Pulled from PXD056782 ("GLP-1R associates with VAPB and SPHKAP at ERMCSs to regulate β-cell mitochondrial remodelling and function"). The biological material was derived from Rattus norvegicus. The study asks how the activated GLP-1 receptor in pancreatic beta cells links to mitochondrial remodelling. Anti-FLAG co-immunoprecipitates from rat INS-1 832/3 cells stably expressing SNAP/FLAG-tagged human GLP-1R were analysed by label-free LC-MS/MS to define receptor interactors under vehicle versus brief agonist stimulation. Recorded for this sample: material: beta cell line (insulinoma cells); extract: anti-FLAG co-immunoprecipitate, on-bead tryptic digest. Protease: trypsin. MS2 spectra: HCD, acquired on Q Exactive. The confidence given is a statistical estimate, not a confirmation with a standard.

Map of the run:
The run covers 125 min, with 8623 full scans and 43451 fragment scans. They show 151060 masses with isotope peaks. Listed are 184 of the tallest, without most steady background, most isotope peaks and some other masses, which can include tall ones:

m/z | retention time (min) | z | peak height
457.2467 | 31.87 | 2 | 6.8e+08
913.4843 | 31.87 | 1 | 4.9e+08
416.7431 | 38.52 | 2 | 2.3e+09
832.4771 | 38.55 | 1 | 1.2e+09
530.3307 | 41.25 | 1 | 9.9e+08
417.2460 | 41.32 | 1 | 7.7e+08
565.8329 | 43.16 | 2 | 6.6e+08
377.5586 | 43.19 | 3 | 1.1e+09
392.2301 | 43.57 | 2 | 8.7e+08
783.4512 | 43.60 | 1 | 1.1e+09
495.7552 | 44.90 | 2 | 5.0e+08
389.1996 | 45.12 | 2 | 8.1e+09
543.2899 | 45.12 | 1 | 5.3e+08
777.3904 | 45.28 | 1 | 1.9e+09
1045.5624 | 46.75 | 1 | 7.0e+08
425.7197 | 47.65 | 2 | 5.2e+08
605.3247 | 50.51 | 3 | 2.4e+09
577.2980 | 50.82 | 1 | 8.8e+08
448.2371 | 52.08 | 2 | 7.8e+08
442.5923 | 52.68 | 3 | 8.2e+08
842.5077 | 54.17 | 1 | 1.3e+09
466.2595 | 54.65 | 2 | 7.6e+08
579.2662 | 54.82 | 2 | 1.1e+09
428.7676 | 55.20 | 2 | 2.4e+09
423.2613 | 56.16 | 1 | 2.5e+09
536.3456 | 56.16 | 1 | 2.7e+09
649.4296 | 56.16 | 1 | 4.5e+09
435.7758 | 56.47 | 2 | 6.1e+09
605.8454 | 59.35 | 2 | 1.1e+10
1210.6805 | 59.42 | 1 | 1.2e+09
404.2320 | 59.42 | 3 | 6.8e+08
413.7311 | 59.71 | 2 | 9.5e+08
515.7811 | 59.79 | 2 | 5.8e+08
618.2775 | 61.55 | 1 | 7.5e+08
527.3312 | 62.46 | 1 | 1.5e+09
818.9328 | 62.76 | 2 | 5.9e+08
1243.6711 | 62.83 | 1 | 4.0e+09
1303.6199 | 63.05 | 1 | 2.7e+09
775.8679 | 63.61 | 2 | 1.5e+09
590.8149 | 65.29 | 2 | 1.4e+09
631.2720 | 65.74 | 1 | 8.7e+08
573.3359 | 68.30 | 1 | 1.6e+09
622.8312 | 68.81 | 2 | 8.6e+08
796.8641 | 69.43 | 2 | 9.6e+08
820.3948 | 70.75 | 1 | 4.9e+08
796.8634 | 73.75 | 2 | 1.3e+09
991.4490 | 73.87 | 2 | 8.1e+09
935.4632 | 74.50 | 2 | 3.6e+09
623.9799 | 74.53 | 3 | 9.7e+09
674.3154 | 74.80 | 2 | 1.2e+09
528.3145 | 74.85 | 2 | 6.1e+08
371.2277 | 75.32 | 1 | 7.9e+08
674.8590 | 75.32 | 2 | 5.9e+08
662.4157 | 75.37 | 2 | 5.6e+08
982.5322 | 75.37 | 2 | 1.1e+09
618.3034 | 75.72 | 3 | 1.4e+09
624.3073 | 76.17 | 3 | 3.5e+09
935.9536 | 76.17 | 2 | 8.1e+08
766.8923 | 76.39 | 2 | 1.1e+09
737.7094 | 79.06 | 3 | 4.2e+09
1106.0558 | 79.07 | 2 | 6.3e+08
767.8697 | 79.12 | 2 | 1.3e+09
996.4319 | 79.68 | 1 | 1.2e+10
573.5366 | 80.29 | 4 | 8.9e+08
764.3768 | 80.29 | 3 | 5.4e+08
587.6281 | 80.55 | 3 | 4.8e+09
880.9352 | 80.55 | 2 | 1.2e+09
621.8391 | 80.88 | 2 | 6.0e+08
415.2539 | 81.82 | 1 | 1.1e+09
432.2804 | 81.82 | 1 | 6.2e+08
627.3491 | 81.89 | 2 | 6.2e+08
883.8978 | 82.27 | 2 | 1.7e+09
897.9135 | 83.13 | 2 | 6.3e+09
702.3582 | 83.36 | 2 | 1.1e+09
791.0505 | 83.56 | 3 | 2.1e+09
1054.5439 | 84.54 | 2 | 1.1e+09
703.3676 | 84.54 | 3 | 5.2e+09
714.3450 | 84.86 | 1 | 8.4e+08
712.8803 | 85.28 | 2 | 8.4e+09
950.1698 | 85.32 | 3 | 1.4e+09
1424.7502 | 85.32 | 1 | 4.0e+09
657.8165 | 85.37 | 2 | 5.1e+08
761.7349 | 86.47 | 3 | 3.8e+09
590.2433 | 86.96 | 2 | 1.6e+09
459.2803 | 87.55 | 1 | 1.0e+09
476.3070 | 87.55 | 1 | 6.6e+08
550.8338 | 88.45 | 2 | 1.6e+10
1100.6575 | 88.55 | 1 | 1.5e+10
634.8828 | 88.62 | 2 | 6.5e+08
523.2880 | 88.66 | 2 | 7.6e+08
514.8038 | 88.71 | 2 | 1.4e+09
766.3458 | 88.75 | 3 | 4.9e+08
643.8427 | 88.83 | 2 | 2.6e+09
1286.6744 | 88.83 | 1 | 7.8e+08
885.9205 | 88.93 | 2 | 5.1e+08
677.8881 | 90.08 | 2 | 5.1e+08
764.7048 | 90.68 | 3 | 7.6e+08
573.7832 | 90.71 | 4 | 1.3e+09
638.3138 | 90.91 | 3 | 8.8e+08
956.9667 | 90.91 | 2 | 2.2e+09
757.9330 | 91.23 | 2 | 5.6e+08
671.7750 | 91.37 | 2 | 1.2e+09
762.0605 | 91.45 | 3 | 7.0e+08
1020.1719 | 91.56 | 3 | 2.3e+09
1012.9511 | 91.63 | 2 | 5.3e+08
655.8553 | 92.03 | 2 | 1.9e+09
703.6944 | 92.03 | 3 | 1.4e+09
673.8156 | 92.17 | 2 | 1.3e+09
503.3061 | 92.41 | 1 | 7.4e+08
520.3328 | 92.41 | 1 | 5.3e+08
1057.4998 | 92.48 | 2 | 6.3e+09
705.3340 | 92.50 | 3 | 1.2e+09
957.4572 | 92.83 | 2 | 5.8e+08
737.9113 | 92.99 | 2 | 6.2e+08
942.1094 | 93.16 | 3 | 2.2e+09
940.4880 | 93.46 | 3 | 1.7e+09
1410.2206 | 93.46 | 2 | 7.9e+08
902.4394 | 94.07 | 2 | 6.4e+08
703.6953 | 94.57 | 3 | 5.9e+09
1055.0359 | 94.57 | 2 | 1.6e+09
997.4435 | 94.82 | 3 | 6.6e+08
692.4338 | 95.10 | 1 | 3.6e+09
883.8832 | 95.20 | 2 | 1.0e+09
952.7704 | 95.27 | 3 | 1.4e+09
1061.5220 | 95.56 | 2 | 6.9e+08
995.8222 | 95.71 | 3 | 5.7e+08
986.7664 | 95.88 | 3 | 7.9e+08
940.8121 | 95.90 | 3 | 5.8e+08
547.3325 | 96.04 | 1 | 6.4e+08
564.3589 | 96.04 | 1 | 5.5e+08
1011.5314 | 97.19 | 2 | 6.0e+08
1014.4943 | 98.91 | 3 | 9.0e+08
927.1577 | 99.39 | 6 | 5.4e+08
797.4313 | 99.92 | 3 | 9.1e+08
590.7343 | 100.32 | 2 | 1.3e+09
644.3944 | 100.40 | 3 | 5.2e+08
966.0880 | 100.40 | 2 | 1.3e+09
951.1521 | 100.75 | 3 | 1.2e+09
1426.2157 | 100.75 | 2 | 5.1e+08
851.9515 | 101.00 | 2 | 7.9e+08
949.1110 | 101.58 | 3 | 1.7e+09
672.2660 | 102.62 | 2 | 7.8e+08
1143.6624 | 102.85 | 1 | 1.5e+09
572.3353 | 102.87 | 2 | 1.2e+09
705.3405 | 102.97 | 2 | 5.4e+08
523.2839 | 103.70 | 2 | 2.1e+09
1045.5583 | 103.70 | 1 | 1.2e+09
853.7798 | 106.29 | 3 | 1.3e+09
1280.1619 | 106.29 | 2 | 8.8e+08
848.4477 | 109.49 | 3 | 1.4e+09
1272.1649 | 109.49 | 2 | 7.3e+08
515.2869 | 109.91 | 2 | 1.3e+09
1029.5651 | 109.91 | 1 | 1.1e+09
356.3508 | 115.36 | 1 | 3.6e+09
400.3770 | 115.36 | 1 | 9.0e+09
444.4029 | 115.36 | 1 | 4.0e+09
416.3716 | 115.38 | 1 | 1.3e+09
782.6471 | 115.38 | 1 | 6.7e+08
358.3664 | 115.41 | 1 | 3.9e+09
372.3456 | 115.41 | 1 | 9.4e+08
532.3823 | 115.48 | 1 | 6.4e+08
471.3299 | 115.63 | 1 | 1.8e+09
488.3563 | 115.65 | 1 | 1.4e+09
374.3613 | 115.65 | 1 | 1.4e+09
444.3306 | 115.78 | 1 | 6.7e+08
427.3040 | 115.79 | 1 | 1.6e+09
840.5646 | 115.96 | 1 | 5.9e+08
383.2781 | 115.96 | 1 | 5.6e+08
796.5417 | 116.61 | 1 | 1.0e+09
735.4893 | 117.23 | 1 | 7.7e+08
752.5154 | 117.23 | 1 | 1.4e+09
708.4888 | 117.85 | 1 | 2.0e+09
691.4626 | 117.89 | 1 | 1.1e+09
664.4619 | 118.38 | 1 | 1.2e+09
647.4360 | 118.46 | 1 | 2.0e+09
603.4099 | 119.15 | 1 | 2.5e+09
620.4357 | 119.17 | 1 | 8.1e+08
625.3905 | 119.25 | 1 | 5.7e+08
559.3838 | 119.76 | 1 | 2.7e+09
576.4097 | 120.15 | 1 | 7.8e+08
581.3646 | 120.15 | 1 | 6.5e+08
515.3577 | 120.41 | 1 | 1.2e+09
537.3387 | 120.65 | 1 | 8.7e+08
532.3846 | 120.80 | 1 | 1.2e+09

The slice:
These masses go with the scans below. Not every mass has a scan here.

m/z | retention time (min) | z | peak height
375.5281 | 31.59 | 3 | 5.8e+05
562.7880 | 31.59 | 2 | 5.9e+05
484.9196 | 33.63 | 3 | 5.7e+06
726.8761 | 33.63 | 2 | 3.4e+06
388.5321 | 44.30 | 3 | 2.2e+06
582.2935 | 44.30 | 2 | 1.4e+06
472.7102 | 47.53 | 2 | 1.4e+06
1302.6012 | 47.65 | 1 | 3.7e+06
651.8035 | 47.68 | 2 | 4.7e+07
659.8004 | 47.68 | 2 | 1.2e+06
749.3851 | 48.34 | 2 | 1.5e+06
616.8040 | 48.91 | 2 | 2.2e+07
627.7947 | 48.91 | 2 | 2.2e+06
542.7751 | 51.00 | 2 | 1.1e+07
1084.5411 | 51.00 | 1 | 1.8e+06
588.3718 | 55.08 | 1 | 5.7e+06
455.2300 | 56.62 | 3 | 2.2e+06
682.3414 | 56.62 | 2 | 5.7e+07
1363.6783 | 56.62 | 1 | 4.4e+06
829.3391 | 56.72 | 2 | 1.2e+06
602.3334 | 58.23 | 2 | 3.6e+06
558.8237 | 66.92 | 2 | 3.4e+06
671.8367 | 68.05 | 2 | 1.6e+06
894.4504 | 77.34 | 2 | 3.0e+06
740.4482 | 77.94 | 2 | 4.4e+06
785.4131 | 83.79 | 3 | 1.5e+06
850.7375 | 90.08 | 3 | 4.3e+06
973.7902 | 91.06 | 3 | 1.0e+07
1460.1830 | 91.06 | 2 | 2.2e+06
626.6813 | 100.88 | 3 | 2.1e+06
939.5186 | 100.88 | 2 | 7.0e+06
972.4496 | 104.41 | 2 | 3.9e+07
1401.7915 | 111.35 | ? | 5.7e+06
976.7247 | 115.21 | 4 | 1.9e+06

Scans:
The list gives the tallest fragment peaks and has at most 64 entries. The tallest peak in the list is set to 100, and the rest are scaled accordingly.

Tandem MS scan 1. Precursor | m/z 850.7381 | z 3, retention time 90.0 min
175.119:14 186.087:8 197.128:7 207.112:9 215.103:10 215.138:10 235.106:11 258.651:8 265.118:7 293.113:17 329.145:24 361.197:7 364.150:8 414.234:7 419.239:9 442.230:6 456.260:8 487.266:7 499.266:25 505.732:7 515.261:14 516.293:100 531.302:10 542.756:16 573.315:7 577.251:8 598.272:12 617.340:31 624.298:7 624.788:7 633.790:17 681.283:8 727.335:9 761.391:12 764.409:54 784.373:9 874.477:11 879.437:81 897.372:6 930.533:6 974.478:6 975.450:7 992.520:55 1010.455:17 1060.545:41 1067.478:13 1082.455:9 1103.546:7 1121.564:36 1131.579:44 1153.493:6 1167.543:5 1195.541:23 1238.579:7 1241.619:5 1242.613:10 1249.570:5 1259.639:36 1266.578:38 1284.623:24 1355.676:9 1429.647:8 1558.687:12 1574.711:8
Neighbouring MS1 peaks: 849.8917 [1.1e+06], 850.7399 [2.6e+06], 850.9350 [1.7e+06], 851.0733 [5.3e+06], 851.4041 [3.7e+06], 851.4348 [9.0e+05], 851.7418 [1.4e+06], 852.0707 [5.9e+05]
Assignment: ITYHPDGPEGQAYEIDFTPPFR
Chance of being right: 0.99
Annotation: y(4) (516.293), y(7) (879.437), y(8) (992.520), y(6) (764.409), b(12) (1266.578), y(9) (1121.564), y(5) (617.340), y(4)-NH3 (499.266), y(10) (1284.623), b(11) (1195.541), b(9) (1010.455), int(YE) (293.113), b(12)^2 (633.790), y(1) (175.119), b(4) (515.261), b(10) (1067.478), b(14) (1558.687), b(11)^2 (598.272), int(AY) (235.106), b(2) (215.138), int(AY-CO) (207.112), y(3) (419.239), y(11) (1355.676), b(6) (727.335), b(13) (1429.647), y(4)^2 (258.651), int(GQ) (186.087), int(AYE) (364.150), y(9)-H2O (1103.546), a(4) (487.266), b(9)^2 (505.732), int(TY) (265.118), b(2)-H2O (197.128), b(12)-H2O^2 (624.788), a(12) (1238.579), a(11) (1167.543)
Apparently also in the isolation window: VDNIQAGELTEGIWR (2+), giving b(2) (215.103), b(3) (329.145), y(2) (361.197), b(4) (442.230), y(4) (531.302), y(6) (761.391), y(7) (874.477), y(9) (1060.545), y(10) (1131.579), y(11) (1259.639)

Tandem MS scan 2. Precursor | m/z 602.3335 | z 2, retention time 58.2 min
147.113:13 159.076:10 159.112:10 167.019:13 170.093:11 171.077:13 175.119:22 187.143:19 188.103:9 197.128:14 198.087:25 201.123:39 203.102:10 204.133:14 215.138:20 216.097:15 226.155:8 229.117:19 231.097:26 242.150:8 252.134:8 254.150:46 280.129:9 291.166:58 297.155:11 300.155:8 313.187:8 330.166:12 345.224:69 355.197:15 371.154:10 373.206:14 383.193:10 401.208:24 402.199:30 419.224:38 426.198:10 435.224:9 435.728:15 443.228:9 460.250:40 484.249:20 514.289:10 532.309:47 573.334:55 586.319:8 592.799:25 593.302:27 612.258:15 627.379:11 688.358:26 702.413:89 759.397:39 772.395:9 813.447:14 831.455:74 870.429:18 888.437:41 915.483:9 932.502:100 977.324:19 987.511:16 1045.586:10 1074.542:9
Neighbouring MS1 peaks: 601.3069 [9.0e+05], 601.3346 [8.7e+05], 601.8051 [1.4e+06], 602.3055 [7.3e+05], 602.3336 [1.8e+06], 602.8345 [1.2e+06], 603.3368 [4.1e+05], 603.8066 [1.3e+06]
Assignment: GTITEVALQSGK
Chance of being right: 0.99
Annotation: y(9) (932.502), y(7) (702.413), y(8) (831.455), y(3) (291.166), y(5) (532.309), b(3)-H2O (254.150), int(EV-CO) (201.123), y(4) (419.224), y(4)-NH3 (402.199), int(TE) (231.097), int(QS-H2O) (198.087), int(TI) (215.138), int(EV) (229.117), int(TI-CO) (187.143), int(QS) (216.097), b(4)-H2O (355.197), y(8)-H2O (813.447), b(4) (373.206), y(2) (204.133), int(TI-H2O) (197.128), y(1) (147.113), int(TEV) (330.166), y(10) (1045.586), b(2) (159.076), int(TE-CO) (203.102), int(QS-CO) (188.103), y(9)-NH3 (915.483), int(LQ) (242.150), y(6)-NH3 (586.319), int(EVA) (300.155), int(ALQ) (313.187)

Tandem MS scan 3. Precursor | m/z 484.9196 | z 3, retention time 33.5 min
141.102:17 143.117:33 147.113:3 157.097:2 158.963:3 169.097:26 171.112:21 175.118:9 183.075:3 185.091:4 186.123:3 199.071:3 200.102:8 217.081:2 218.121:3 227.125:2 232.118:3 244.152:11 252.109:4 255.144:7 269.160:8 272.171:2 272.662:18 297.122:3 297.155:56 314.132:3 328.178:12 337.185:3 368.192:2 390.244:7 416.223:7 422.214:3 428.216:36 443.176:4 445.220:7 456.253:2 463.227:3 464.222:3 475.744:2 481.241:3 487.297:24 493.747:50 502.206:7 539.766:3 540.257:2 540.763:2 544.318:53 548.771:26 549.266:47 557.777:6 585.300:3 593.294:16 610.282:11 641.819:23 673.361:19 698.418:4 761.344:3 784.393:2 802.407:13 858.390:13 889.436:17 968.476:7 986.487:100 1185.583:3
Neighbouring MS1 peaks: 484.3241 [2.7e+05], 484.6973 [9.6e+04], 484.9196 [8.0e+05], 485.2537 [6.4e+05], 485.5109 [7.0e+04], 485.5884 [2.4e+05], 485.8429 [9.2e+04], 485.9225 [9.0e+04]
Assignment: VAPAQPSEEGPSRK
Chance of being right: 0.99
Annotation: y(9) (986.487), int(PAQ) (297.155), y(5) (544.318), y(9)^2 (493.747), y(10)-NH3^2 (549.266), y(12)^3 (428.216), a(2) (143.117), y(10)-H2O^2 (548.771), int(AP) (169.097), y(4) (487.297), y(12)^2 (641.819), b(2) (171.112), y(6) (673.361), y(5)^2 (272.662), y(8) (889.436), int(AP-CO) (141.102), y(11)^2 (593.294), y(7) (802.407), y(6)-H2O^2 (328.178), y(4)^2 (244.152), int(PAQPSE) (610.282), int(AQ) (200.102), y(9)-H2O (968.476), y(3) (390.244), y(8)^2 (445.220), y(10)^2 (557.777), int(PSEE) (443.176), int(PS) (185.091), y(11) (1185.583), int(PAQPS) (481.241), y(6)^2 (337.185), int(SE-H2O) (199.071), y(1) (147.113), int(PSE) (314.132), int(PS-CO) (157.097), int(SE) (217.081), y(7)-H2O (784.393), int(APAQ) (368.192)

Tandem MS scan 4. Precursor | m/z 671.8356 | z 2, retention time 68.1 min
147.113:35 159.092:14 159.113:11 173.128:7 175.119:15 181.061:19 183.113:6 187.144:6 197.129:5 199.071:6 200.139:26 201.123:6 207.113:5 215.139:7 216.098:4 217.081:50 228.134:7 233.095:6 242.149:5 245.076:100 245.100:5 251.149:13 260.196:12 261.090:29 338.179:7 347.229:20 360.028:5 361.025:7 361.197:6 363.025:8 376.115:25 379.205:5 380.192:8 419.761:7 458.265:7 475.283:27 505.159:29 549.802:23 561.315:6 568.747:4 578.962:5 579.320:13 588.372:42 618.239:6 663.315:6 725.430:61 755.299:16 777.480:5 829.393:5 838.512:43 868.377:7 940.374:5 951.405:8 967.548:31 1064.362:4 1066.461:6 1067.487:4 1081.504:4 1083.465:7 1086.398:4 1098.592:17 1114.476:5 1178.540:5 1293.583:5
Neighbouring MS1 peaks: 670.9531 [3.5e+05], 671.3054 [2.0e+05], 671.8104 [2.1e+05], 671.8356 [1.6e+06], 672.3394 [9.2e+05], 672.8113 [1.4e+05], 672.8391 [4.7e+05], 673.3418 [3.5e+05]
Assignment: DEMEIHLQSLK
Chance of being right: 0.99
Annotation: b(2) (245.076), y(6) (725.430), a(2) (217.081), y(7) (838.512), y(5) (588.372), y(1) (147.113), y(8) (967.548), b(4) (505.159), int(EM) (261.090), y(4) (475.283), b(3) (376.115), y(9)^2 (549.802), y(3) (347.229), y(9) (1098.592), b(6) (755.299), int(IH) (251.149), y(2) (260.196), int(EIH) (380.192), b(9) (1083.465), b(7) (868.377), y(4)-NH3 (458.265), y(7)^2 (419.761), int(SL-CO) (173.128), b(5) (618.239), int(SL-H2O) (183.113), int(SL) (201.123), int(EM-CO) (233.095), prec-NH3^2 (663.315), b(9)-NH3 (1066.461), int(LQ) (242.149), int(HLQ) (379.205), b(10)-H2O (1178.540), int(QS) (216.098)

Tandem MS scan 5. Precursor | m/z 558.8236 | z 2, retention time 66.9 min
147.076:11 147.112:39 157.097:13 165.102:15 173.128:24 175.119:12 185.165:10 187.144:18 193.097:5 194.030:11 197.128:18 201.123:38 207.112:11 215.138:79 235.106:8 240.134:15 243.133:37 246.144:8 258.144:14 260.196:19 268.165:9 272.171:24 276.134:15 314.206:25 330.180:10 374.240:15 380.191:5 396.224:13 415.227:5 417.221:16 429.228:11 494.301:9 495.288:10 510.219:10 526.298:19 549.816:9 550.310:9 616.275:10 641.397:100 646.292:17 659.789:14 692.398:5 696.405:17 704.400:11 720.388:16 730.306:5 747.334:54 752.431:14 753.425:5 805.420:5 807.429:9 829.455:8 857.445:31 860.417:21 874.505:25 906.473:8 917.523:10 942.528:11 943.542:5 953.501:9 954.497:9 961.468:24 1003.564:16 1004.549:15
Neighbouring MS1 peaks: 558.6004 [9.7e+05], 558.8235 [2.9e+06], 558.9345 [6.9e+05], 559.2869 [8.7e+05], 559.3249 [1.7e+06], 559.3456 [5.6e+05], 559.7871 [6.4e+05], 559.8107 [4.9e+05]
Assignment: ISFQPAVAGVK
Chance of being right: 0.99
Annotation: y(7) (641.397), y(1) (147.112), b(2) (201.123), a(2) (173.128), y(10) (1003.564), y(4) (374.240), y(8)-NH3 (752.431), int(QPAV) (396.224), int(PAVAGV) (495.288), b(3)-H2O (330.180), prec-NH3^2 (550.310), b(10)-NH3+i (954.497), prec-H2O^2 (549.816), int(PAV) (268.165), b(10)-NH3 (953.501)

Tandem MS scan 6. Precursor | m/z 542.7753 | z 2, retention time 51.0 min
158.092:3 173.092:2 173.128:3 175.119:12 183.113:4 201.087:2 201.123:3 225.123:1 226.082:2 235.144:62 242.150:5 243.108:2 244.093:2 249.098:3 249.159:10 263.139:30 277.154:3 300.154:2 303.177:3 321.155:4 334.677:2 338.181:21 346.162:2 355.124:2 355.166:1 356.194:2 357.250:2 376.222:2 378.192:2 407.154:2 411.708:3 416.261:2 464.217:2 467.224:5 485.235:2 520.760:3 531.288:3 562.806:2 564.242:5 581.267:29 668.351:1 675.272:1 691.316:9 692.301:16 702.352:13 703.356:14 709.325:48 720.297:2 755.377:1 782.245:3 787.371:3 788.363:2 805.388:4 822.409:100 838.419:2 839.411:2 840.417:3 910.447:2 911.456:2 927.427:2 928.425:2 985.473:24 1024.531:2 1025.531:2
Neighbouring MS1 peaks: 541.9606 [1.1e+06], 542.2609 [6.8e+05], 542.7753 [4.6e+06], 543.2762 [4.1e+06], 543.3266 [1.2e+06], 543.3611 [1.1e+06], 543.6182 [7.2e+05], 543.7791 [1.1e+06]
Assignment: VYLQNEYR
Chance of being right: 0.99
Annotation: y(6) (822.409), a(2) (235.144), y(5) (709.325), b(2) (263.139), y(4) (581.267), y(7) (985.473), y(2) (338.181), y(5)-NH3 (692.301), y(1) (175.119), int(YL-CO) (249.159), y(5)-H2O (691.316), y(4)-NH3 (564.242), int(LQ) (242.150), y(3) (467.224), y(2)-NH3 (321.155), y(6)-NH3 (805.388), y(1)-NH3 (158.092), y(6)^2 (411.708), int(YL) (277.154), int(LQNE) (485.235), int(NE-H2O) (226.082), y(5)-H2O^2 (346.162), int(NE) (244.093), b(3) (376.222), int(LQN) (356.194), int(NEY) (407.154), int(QN) (243.108), y(5)^2 (355.166)

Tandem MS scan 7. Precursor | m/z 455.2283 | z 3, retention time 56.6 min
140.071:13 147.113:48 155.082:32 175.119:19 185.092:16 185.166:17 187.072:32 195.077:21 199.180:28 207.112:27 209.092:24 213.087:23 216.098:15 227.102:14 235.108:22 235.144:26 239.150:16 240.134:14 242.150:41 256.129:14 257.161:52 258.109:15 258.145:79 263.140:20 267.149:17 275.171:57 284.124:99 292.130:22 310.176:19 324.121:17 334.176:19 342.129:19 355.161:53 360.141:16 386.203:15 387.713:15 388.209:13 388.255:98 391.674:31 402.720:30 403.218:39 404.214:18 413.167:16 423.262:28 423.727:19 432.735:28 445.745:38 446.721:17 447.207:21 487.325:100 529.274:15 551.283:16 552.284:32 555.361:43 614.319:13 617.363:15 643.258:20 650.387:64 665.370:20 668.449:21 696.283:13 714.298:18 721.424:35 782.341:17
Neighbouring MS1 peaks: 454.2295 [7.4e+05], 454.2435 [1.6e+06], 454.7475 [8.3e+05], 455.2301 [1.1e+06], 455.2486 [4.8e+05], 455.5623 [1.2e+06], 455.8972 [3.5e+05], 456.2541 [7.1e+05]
Assignment: ETEPGEAYVIQK
Chance of being right: 0.99
Annotation: y(4) (487.325), int(EPG) (284.124), y(3) (388.255), y(2)-NH3 (258.145), y(5) (650.387), y(2) (275.171), int(PGEA) (355.161), y(2)-H2O (257.161), y(1) (147.113), y(6) (721.424), b(2)-H2O (213.087), b(6) (643.258), int(AYV) (334.176), b(3)-H2O (342.129), b(7) (714.298), int(EPGE) (413.167), b(3) (360.141), int(GEA) (258.109), b(7)-H2O (696.283)

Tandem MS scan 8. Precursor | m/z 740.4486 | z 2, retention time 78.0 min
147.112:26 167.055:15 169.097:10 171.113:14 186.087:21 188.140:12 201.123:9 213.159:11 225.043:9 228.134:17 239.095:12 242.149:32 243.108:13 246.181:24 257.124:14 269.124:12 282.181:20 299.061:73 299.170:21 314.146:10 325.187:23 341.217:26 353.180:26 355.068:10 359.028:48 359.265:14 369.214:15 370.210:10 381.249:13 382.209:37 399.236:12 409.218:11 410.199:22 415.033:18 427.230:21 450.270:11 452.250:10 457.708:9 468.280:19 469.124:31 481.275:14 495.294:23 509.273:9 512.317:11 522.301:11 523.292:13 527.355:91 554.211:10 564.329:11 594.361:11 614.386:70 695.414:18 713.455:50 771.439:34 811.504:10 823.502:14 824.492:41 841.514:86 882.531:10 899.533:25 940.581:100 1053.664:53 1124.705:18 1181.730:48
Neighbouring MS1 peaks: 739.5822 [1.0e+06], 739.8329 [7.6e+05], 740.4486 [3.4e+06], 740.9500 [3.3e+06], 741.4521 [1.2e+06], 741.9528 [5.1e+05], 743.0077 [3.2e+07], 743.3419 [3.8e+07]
Assignment: LGQGALVQVSPALVK
Chance of being right: 0.99
Annotation: y(9) (940.581), y(5) (527.355), y(8) (841.514), y(6) (614.386), y(10) (1053.664), y(7) (713.455), y(12) (1181.730), y(8)-NH3 (824.492), int(GAL) (242.149), int(LVQ) (341.217), y(1) (147.112), y(2) (246.181), b(5)-NH3 (410.199), int(GQ) (186.087), b(3) (299.170), b(5) (427.230), int(PAL) (282.181), y(11) (1124.705), int(VQ) (228.134), int(SPAL) (369.214), b(2) (171.113), y(8)-H2O (823.502), int(QGA) (257.124), y(3) (359.265), int(GQG) (243.108), b(6)-NH3 (523.292), int(PALV) (381.249), a(5) (399.236), b(6)-H2O (522.301), b(5)-H2O (409.218), int(LV) (213.159), int(PA) (169.097), int(QGAL) (370.210), int(GQGA) (314.146)

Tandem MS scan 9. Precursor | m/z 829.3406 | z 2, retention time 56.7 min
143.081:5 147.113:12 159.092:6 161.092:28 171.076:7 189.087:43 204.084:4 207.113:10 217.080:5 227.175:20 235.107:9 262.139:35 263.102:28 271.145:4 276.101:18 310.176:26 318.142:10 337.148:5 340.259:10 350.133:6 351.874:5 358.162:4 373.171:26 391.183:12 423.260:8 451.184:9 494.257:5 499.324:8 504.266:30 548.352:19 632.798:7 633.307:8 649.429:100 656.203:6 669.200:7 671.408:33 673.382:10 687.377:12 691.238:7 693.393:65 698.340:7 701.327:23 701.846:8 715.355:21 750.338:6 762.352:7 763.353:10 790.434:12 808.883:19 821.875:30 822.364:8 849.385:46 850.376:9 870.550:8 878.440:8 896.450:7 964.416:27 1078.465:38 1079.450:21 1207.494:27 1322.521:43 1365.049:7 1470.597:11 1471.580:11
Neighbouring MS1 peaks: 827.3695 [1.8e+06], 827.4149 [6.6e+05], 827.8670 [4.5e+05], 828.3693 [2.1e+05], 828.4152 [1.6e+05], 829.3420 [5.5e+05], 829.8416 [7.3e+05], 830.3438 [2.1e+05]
Assignment: TSFDENDSEELEDK
Chance of being right: 0.99
Annotation: y(7) (849.385), b(2) (189.087), y(11) (1322.521), y(9) (1078.465), y(2) (262.139), y(4) (504.266), a(2) (161.092), y(10) (1207.494), y(8) (964.416), y(3)-H2O (373.171), y(1) (147.113), y(3) (391.183), b(3)-H2O (318.142), b(4) (451.184), y(5) (633.307), b(2)-H2O (171.076), y(6) (762.352), int(SFD) (350.133), int(LED) (358.162)

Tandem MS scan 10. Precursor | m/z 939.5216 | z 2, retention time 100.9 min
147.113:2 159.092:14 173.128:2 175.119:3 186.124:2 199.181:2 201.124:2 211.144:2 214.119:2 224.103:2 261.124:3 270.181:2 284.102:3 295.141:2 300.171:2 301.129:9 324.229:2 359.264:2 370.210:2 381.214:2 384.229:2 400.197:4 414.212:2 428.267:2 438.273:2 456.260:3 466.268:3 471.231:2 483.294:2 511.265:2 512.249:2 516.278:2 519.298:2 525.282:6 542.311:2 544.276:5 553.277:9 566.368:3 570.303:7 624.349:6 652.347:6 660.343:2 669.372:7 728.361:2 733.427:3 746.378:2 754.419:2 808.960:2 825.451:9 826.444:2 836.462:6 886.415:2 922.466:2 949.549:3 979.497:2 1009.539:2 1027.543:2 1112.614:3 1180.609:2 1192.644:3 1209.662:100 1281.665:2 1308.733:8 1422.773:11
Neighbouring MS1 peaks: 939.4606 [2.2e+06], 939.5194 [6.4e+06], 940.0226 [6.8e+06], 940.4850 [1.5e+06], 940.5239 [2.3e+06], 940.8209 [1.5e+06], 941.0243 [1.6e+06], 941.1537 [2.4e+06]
Assignment: VGLWNVPYISQAYVIR
Chance of being right: 0.99
Annotation: y(10) (1209.662), immonium W (159.092), y(12) (1422.773), int(WN) (301.129), b(5)-NH3 (553.277), y(11) (1308.733), b(5) (570.303), b(6) (669.372), y(7) (836.462), b(6)-NH3 (652.347), int(WNV) (400.197), int(PY) (261.124), y(9) (1112.614), y(8) (949.549), b(4) (456.260), y(1) (175.119), y(8)-H2O^2 (466.268), y(10)-NH3 (1192.644), a(4) (428.267), int(NV) (214.119), b(3) (270.181), int(LW) (300.171), a(5) (542.311), int(IS-CO) (173.128), int(GLWN) (471.231), int(NV-CO) (186.124), int(IS) (201.124), int(LWN) (414.212)

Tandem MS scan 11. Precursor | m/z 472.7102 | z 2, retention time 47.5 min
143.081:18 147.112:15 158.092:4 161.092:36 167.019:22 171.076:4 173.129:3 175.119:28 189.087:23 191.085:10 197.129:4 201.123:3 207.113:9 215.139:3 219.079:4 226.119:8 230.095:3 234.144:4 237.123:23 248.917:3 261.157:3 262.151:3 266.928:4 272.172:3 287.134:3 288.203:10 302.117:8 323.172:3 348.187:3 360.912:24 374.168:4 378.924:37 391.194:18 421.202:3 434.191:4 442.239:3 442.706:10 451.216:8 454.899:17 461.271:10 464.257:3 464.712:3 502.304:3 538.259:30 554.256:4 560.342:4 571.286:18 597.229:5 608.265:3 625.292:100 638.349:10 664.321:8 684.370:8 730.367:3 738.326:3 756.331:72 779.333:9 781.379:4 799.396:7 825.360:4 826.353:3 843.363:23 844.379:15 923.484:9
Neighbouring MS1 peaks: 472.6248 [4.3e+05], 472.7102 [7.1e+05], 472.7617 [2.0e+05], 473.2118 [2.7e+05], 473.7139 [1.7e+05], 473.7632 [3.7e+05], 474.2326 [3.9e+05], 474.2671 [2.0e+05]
Assignment: TSMSFSER
Chance of being right: 0.99
Annotation: y(5) (625.292), y(6) (756.331), a(2) (161.092), y(4) (538.259), y(1) (175.119), b(2) (189.087), y(7) (843.363), y(3) (391.194), int(SM-CO) (191.085), b(3)-H2O (302.117), y(3)-NH3 (374.168), y(7)-H2O (825.360), b(2)-H2O (171.076), int(SM) (219.079), y(1)-NH3 (158.092), y(6)-H2O (738.326), y(5)-NH3 (608.265), y(2)-NH3 (287.134)

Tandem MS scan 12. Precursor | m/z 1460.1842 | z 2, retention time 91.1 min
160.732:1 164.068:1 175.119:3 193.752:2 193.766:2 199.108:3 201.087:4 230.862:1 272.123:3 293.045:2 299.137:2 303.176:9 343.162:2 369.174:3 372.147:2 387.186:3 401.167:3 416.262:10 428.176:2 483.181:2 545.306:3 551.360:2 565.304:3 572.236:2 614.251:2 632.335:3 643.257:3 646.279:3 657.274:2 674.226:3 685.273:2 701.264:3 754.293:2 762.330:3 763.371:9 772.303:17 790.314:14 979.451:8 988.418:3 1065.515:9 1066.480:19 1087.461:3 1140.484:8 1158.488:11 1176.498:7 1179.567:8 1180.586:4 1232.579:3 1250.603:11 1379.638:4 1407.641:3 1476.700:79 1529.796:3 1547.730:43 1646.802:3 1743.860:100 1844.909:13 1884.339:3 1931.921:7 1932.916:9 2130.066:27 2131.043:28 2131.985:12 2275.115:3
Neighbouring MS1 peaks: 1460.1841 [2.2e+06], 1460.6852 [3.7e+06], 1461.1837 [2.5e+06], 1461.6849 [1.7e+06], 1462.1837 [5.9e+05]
Assignment: AEAESGTGSPTSTPVAPEALSSEMSELGAR
Chance of being right: 0.99
Annotation: y(17) (1743.860), y(14) (1476.700), y(15) (1547.730), y(21) (2130.066), y(10) (1066.480), b(9)-H2O (772.303), b(9) (790.314), y(18) (1844.909), b(13)-H2O (1158.488), y(12) (1250.603), y(4) (416.262), y(3) (303.176), y(7) (763.371), y(19)+i (1932.916), y(21)^2 (1065.515), y(11) (1179.567), y(9) (979.451), b(13) (1176.498), y(19) (1931.921), b(2) (201.087), y(13) (1379.638), int(PTST) (387.186), y(6) (632.335), y(1) (175.119), int(APEA) (369.174), y(16) (1646.802), b(3) (272.123), int(PT) (199.108), b(4) (401.167), y(12)-H2O (1232.579), y(5) (545.306), a(9) (762.330), b(11) (988.418), b(8)-H2O (685.273), int(TGSP) (343.162)

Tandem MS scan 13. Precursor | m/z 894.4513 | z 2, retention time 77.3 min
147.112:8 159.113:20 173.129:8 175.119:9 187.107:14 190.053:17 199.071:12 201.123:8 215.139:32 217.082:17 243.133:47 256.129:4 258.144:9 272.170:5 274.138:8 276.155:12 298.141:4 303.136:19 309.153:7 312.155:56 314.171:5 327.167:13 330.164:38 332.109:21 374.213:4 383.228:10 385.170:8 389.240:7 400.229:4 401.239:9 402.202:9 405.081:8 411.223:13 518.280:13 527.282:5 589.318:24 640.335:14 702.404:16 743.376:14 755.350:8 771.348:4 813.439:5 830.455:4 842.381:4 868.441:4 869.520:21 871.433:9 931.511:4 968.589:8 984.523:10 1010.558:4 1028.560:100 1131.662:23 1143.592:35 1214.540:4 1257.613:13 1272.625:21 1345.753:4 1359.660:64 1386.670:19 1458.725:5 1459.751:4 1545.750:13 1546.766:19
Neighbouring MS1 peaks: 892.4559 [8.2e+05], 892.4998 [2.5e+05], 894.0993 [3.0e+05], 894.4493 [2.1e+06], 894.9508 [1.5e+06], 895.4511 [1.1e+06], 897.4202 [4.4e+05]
Assignment: LESVSEDPTQLAEIEK
Chance of being right: 0.99
Annotation: y(9) (1028.560), y(12) (1359.660), b(3)-H2O (312.155), b(2) (243.133), b(3) (330.164), y(10) (1143.592), a(2) (215.139), y(5) (589.318), y(11) (1272.625), int(SED) (332.109), int(SV-CO) (159.113), y(14)+i (1546.766), int(ES) (217.082), y(6) (702.404), int(SV) (187.107), y(4) (518.280), int(PTQ) (327.167), y(14) (1545.750), b(4)-H2O (411.223), y(2) (276.155), int(ES-H2O) (199.071), y(2)-H2O (258.144), y(1) (147.112), int(SVS) (274.138), y(3) (389.240), int(PTQ-H2O) (309.153), y(13) (1458.725), int(LAE) (314.171), y(7)-NH3 (813.439), y(8) (931.511), y(9)-H2O (1010.558), int(SVS-H2O) (256.129), y(7) (830.455)

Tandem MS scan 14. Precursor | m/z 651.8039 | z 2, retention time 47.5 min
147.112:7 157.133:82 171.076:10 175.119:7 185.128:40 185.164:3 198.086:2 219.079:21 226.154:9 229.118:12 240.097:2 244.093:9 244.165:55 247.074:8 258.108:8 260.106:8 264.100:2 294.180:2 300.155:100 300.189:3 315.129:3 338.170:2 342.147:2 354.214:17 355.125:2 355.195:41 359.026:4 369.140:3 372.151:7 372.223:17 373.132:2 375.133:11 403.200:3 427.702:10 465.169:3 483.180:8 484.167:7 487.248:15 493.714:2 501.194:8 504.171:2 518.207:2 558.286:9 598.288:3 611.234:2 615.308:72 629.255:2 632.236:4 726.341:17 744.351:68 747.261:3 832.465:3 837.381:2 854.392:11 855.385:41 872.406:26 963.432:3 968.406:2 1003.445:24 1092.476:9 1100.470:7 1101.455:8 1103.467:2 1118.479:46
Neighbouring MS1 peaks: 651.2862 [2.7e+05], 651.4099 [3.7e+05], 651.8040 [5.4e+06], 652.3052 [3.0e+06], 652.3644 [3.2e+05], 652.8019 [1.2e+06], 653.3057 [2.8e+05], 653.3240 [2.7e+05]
Assignment: ALDMQEGADQPK
Chance of being right: 0.99
Annotation: b(3) (300.155), a(2) (157.133), y(6) (615.308), y(7) (744.351), y(2) (244.165), y(10) (1118.479), y(3)-NH3 (355.195), y(8)-NH3 (855.385), b(2) (185.128), y(8) (872.406), y(9) (1003.445), int(DM-CO) (219.079), y(3)-H2O (354.214), y(7)-H2O (726.341), y(3) (372.223), y(4) (487.248), int(LD) (229.118), y(8)-H2O (854.392), int(DMQ) (375.133), y(8)-H2O^2 (427.702), y(5) (558.286), int(DQ) (244.093), y(2)-H2O (226.154), int(QE) (258.108), y(10)-NH3 (1101.455), int(DM) (247.074), int(MQ) (260.106), y(1) (147.112), y(10)-H2O (1100.470), int(GADQ) (372.151), int(QEG) (315.129), y(9)-NH3^2 (493.714), int(DMQE) (504.171), int(QE-H2O) (240.097), int(EGAD) (373.132)

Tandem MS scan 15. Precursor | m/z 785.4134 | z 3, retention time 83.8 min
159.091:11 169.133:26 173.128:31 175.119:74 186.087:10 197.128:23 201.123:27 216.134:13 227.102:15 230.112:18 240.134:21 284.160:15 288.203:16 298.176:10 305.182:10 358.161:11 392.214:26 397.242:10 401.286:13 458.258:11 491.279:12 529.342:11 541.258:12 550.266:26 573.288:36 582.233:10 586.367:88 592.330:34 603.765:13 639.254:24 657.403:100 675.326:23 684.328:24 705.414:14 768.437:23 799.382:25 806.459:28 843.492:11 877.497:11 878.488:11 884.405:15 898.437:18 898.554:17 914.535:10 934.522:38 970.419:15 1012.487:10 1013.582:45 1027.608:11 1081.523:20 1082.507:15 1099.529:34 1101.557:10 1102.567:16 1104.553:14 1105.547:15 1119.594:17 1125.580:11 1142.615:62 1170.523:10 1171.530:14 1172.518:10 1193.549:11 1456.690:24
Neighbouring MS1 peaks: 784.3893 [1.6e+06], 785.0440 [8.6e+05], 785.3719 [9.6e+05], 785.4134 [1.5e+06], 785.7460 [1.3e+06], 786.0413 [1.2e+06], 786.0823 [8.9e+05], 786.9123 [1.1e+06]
Assignment: SKIEDPEVNSIEDIQAGQLLR
Chance of being right: 0.99
Annotation: y(6) (657.403), y(5) (586.367), y(1) (175.119), y(10) (1142.615), y(9) (1013.582), b(5) (573.288), b(10) (1099.529), int(SI-CO) (173.128), int(SI) (201.123), b(10)^2 (550.266), b(7) (799.382), b(13) (1456.690), y(7)-NH3 (768.437), b(10)-H2O (1081.523), y(8) (898.554), y(2) (288.203), b(10)-NH3 (1082.507), int(PE) (227.102), b(2) (216.134), y(3) (401.286), b(10)-H2O^2 (541.258), int(IED) (358.161), y(10)-NH3 (1125.580), b(4) (458.258), y(4) (529.342), b(9) (1012.487), int(GQ) (186.087)

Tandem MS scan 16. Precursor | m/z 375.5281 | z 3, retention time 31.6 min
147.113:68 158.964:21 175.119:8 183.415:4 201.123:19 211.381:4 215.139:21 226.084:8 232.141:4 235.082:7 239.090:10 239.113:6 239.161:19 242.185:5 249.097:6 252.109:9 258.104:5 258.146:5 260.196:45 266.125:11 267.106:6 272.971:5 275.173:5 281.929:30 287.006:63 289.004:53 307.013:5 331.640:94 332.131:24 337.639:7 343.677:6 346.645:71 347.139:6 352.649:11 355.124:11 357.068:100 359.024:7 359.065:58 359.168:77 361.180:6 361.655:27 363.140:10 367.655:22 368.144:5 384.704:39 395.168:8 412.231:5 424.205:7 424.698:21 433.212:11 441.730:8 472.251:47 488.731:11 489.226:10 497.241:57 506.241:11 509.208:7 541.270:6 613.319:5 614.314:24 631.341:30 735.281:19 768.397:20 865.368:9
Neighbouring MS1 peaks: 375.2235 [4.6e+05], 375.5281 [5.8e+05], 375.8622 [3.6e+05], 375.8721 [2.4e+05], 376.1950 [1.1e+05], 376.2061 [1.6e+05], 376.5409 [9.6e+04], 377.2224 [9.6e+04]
Assignment: LENHQENLK
Chance of being right: 0.99
Annotation: y(1) (147.113), y(8)-H2O^2 (497.241), y(2) (260.196), y(6)^2 (384.704), y(5) (631.341), y(5)-NH3 (614.314), b(6)-NH3^2 (367.655), a(2) (215.139), y(6) (768.397), y(7)-NH3^2 (433.212), y(8)^2 (506.241), b(7) (865.368), y(7)^2 (441.730), int(HQE) (395.168), int(ENHQ) (509.208), y(2)-H2O (242.185), y(5)-H2O (613.319)
Apparently also in the isolation window: RSDLIEHQK (3+), giving y(2) (275.173), b(3) (359.168), y(3) (412.231), b(4) (472.251), y(4) (541.270)

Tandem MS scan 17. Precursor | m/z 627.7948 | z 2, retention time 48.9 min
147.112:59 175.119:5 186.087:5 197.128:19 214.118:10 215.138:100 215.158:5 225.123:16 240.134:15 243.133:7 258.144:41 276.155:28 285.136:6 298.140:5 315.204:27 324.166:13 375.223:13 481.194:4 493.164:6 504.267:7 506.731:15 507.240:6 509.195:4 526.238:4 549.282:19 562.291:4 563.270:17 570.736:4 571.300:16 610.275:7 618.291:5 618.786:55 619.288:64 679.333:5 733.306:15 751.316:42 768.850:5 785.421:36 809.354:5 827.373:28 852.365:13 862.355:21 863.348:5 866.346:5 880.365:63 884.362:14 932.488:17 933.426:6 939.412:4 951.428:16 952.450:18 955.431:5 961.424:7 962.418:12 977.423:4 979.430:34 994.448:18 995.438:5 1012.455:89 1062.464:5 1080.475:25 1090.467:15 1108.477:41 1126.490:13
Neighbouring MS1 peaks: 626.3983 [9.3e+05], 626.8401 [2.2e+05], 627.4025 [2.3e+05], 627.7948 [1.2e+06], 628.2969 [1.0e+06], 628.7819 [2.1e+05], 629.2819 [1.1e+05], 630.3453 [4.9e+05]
Assignment: EIGQSVDEVEK + a sodium ion in place of a proton (+21.982 Da) (site open)
Chance of being right: 0.90
Annotation: a(2) (215.138), y(9) (1012.455), prec-H2O^2+i (619.288), b(8) (880.365), y(1) (147.112), prec-H2O^2 (618.786), b(7) (751.316), b(10) (1108.477), y(2)-H2O (258.144), b(9) (979.430), y(7) (827.373), y(2) (276.155), a(10) (1080.475), b(8)-H2O (862.355), y(9)-H2O (994.448), y(10)^2 (563.270), b(2)-H2O (225.123), y(9)^2 (506.731), b(10)-H2O (1090.467), b(7)-H2O (733.306), a(8) (852.365), y(3) (375.223), y(4) (504.267), b(2) (243.133), b(9)-H2O (961.424), y(8) (955.431), int(GQ) (186.087)

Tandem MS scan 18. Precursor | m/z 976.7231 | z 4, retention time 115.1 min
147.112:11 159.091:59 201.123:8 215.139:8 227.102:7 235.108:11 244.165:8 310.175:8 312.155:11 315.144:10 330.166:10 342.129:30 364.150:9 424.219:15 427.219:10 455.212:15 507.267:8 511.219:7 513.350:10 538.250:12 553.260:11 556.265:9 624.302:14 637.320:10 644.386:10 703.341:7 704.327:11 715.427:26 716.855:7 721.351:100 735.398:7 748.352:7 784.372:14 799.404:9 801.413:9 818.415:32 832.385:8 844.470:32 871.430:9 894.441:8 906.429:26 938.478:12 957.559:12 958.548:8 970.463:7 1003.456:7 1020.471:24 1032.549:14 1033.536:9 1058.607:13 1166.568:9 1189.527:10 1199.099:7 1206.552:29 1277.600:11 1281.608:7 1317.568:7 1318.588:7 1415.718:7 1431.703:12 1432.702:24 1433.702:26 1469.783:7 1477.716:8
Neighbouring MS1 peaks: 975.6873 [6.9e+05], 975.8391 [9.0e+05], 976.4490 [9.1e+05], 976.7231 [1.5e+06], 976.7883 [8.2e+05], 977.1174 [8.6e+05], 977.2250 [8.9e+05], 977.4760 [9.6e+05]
Assignment: NGICEVLYAAAWICGEFSEHLQGPQQ(+0.98)TLEAMLRPK
Chance of being right: 0.50
Alternative assignments: NGICEVLYAAAWICGEFSEHLQGPQ(+0.98)QTLEAMLRPK, probability 0.40
The doubt is over which residue is modified.
Annotation for the leading candidate: immonium W (159.091), y(7) (844.470), y(6) (715.427), y(18)^2 (1032.549), y(9) (1058.607), y(8) (957.559), y(1) (147.112), y(5) (644.386), y(4) (513.350), int(EFS) (364.150), y(2) (244.165), y(13) (1469.783), y(21)^2 (1199.099), y(13)^2 (735.398)

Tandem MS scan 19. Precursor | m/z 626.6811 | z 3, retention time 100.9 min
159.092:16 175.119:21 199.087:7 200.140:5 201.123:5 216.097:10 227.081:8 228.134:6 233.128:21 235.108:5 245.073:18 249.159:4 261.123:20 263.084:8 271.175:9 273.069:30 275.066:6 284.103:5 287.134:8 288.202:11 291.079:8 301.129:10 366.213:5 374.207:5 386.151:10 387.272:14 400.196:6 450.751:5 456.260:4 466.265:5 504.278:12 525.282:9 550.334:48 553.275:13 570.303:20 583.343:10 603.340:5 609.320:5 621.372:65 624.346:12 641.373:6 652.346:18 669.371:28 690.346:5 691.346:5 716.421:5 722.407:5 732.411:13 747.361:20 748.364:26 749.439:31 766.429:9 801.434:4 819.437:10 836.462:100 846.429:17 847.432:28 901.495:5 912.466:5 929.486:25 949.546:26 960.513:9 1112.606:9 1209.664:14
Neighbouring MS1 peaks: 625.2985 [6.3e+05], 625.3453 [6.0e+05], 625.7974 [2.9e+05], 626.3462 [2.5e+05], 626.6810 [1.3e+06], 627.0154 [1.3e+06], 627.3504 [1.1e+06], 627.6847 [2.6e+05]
Same neutral mass as scan 10, in a different charge state and at about the same time. The peaks in common include scan 10's b(4), b(5), b(6), y(1), y(7), y(8), y(9) and y(10).
Assignment: VGLWNVPYISQAYVIR
Chance of being right: 0.99
Annotation: y(7) (836.462), y(5) (621.372), y(4) (550.334), b(6) (669.371), y(8) (949.546), b(8) (929.486), int(PY-CO) (233.128), y(1) (175.119), b(5) (570.303), int(PY) (261.123), b(6)-NH3 (652.346), immonium W (159.092), y(3) (387.272), y(10) (1209.664), b(5)-NH3 (553.275), y(2) (288.202), int(WN) (301.129), y(7)-NH3 (819.437), int(SQ) (216.097), y(9) (1112.606), b(7) (766.429), y(2)-NH3 (271.175), int(SQA) (287.134), int(WNV) (400.196), a(6) (641.373), int(IS) (201.123), a(8) (901.495), int(AY) (235.108), int(PYI) (374.207), b(8)-NH3 (912.466), b(4) (456.260)

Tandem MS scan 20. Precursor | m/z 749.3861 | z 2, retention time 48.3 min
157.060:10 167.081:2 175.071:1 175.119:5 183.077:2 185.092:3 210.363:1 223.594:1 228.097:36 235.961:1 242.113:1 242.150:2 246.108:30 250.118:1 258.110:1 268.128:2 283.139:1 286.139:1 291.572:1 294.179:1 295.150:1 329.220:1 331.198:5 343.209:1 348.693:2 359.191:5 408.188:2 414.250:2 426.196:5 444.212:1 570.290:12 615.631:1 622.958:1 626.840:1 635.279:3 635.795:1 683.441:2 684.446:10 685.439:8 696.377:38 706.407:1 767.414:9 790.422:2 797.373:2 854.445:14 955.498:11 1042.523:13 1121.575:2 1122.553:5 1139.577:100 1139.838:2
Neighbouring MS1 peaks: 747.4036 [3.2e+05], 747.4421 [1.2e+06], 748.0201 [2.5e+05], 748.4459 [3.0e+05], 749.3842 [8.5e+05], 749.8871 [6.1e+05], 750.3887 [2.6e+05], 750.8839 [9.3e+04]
Assignment: SSALPSTSAPANAPAR
Chance of being right: 0.99
Annotation: y(12) (1139.577), y(7) (696.377), b(3)-H2O (228.097), b(3) (246.108), y(9) (854.445), y(11) (1042.523), y(12)^2 (570.290), y(10) (955.498), b(2)-H2O (157.060), y(8) (767.414), a(4) (331.198), y(12)-NH3 (1122.553), b(4) (359.191), y(1) (175.119), int(PS) (185.092), int(PST-H2O) (268.128), y(12)-H2O (1121.575), y(4) (414.250), int(PS-H2O) (167.081), b(2) (175.071), int(PST) (286.139), y(13)^2 (626.840), y(3) (343.209), int(PAN) (283.139)

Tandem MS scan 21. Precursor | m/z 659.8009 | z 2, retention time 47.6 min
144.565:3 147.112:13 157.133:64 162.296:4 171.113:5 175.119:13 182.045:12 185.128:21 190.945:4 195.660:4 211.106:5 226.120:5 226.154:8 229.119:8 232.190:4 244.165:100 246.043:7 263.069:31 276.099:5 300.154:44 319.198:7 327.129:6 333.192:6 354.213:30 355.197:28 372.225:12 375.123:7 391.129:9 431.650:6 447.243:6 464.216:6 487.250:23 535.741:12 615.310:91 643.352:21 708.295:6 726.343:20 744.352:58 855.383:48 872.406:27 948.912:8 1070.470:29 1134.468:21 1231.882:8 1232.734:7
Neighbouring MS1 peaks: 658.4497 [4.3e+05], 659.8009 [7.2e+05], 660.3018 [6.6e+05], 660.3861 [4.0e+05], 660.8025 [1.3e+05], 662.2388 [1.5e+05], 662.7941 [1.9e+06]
Against scan 14, the neutral mass is about 15.99 Da heavier. Recurring here: scan 14's b(3), y(1), y(2), y(3), y(4), y(6), y(7) and y(8). Moved by the same mass: that scan's y(10) to 1134.468.
Assignment: ALDM(+15.99)QEGADQPK
Chance of being right: 0.99
Annotation: y(2) (244.165), y(6) (615.310), a(2) (157.133), y(7) (744.352), y(8)-NH3 (855.383), b(3) (300.154), int(DM(+15.99)) (263.069), y(3)-H2O (354.213), y(10)-CH4SO (1070.470), y(3)-NH3 (355.197), y(8) (872.406), y(4) (487.250), b(2) (185.128), y(10) (1134.468), y(7)-H2O (726.343), y(1) (147.112), y(3) (372.225), int(DM(+15.99)Q) (391.129), y(2)-H2O (226.154), int(LD) (229.119), int(M(+15.99)Q) (276.099), int(QP) (226.120)

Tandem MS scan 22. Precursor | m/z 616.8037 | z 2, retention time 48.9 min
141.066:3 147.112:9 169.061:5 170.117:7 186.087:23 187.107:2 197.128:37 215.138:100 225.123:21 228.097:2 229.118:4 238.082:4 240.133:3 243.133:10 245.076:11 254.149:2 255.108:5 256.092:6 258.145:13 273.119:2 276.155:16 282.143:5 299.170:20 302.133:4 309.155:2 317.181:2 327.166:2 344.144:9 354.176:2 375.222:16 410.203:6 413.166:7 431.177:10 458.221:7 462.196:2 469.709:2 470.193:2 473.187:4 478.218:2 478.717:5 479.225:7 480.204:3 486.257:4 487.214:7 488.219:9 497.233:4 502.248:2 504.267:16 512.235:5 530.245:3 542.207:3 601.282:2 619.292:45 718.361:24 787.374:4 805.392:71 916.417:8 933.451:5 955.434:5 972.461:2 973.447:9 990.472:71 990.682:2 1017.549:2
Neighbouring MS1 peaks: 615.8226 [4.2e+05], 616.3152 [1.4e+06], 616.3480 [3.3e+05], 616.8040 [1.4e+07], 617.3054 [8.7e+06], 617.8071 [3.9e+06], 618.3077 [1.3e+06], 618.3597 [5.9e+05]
Relative to scan 17, this peptide measures about 21.98 Da lighter. Shared peaks include scan 17's b(2), y(1), y(2), y(3) and y(4). Moved by the same mass: scan 17's y(7) to 805.392, y(8) to 933.451, y(9) to 990.472.
Assignment: EIGQSVDEVEK
Chance of being right: 0.99
Annotation: a(2) (215.138), y(7) (805.392), y(9) (990.472), y(5) (619.292), y(6) (718.361), int(GQ) (186.087), b(2)-H2O (225.123), int(IGQ) (299.170), y(4) (504.267), y(3) (375.222), y(2) (276.155), y(2)-H2O (258.145), int(DE) (245.076), int(SVDE) (431.177), b(2) (243.133), int(VDE) (344.144), y(9)-NH3 (973.447), y(1) (147.112), y(8)-NH3 (916.417), y(8)-H2O^2 (458.221), b(4)-H2O (410.203), b(3)-H2O (282.143), y(8) (933.451), int(GQS-H2O) (255.108), y(7)-H2O (787.374), y(4)-H2O (486.257), b(5)-H2O (497.233), int(DEVE) (473.187), int(EV) (229.118), int(SVD) (302.133), int(GQS) (273.119), y(9)-H2O (972.461), y(5)-H2O (601.282), int(SV) (187.107)

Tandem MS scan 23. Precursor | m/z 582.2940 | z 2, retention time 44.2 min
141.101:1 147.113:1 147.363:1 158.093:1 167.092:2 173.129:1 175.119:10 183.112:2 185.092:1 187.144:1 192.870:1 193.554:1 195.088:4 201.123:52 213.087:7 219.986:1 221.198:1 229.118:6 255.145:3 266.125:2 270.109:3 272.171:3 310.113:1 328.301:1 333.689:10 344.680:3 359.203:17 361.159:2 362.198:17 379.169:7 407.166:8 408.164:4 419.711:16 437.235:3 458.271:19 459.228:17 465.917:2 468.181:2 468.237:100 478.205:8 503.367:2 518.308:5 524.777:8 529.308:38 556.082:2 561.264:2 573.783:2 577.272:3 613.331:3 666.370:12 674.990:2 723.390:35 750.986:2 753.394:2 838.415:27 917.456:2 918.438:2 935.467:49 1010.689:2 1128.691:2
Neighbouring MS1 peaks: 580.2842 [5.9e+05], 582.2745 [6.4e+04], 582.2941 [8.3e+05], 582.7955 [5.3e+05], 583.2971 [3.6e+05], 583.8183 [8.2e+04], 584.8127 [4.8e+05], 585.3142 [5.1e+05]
Assignment: DLPDGHAVSPR
Chance of being right: 0.99
Annotation: y(9)^2 (468.237), a(2) (201.123), y(9) (935.467), y(5) (529.308), y(7) (723.390), y(8) (838.415), y(4) (458.271), y(9)-H2O^2 (459.228), y(7)^2 (362.198), y(3) (359.203), y(8)^2 (419.711), y(6) (666.370), y(6)^2 (333.689), y(1) (175.119), int(PDGHA) (478.205), y(10)^2 (524.777), int(PDGH) (407.166), int(PD) (213.087), b(2) (229.118), int(GH) (195.088), int(PDGHAV) (577.272), y(2) (272.171), int(PDG) (270.109), y(2)-NH3 (255.145), y(9)-NH3 (918.438), int(GHA) (266.125), y(9)-H2O (917.456), int(GH-CO) (167.092), prec-NH3^2 (573.783), int(SP) (185.092), y(1)-NH3 (158.093), int(DGH) (310.113)

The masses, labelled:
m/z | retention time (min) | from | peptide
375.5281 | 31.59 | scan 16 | LENHQENLK
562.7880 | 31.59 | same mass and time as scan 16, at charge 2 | LENHQENLK
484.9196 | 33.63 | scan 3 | VAPAQPSEEGPSRK
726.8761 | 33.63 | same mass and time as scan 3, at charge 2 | VAPAQPSEEGPSRK
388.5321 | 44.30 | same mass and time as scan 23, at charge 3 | DLPDGHAVSPR
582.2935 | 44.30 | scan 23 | DLPDGHAVSPR
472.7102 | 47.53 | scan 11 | TSMSFSER
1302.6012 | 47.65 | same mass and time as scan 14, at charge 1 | ALDMQEGADQPK
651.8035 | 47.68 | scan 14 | ALDMQEGADQPK
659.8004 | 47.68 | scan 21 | ALDM(+15.99)QEGADQPK
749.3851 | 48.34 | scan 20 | SSALPSTSAPANAPAR
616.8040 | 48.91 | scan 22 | EIGQSVDEVEK
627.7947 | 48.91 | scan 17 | EIGQSVDEVEK plus a sodium ion in place of a proton (+21.982 Da), site not determined
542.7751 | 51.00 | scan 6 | VYLQNEYR
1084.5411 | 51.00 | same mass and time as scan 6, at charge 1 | VYLQNEYR
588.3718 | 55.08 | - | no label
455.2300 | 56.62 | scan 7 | ETEPGEAYVIQK
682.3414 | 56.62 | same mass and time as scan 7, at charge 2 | ETEPGEAYVIQK
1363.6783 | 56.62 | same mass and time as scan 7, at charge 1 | ETEPGEAYVIQK
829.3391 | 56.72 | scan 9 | TSFDENDSEELEDK
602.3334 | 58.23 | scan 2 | GTITEVALQSGK
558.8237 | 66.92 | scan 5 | ISFQPAVAGVK
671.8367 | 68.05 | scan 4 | DEMEIHLQSLK
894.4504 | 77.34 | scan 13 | LESVSEDPTQLAEIEK
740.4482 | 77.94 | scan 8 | LGQGALVQVSPALVK
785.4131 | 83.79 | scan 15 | SKIEDPEVNSIEDIQAGQLLR
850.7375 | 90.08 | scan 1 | ITYHPDGPEGQAYEIDFTPPFR
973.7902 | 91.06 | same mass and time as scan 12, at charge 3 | AEAESGTGSPTSTPVAPEALSSEMSELGAR
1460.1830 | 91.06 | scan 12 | AEAESGTGSPTSTPVAPEALSSEMSELGAR
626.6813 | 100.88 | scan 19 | VGLWNVPYISQAYVIR
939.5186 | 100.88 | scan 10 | VGLWNVPYISQAYVIR
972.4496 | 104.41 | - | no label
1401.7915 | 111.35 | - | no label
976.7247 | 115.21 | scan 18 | NGICEVLYAAAWICGEFSEHLQGPQQ(+0.98)TLEAMLRPK (site uncertain)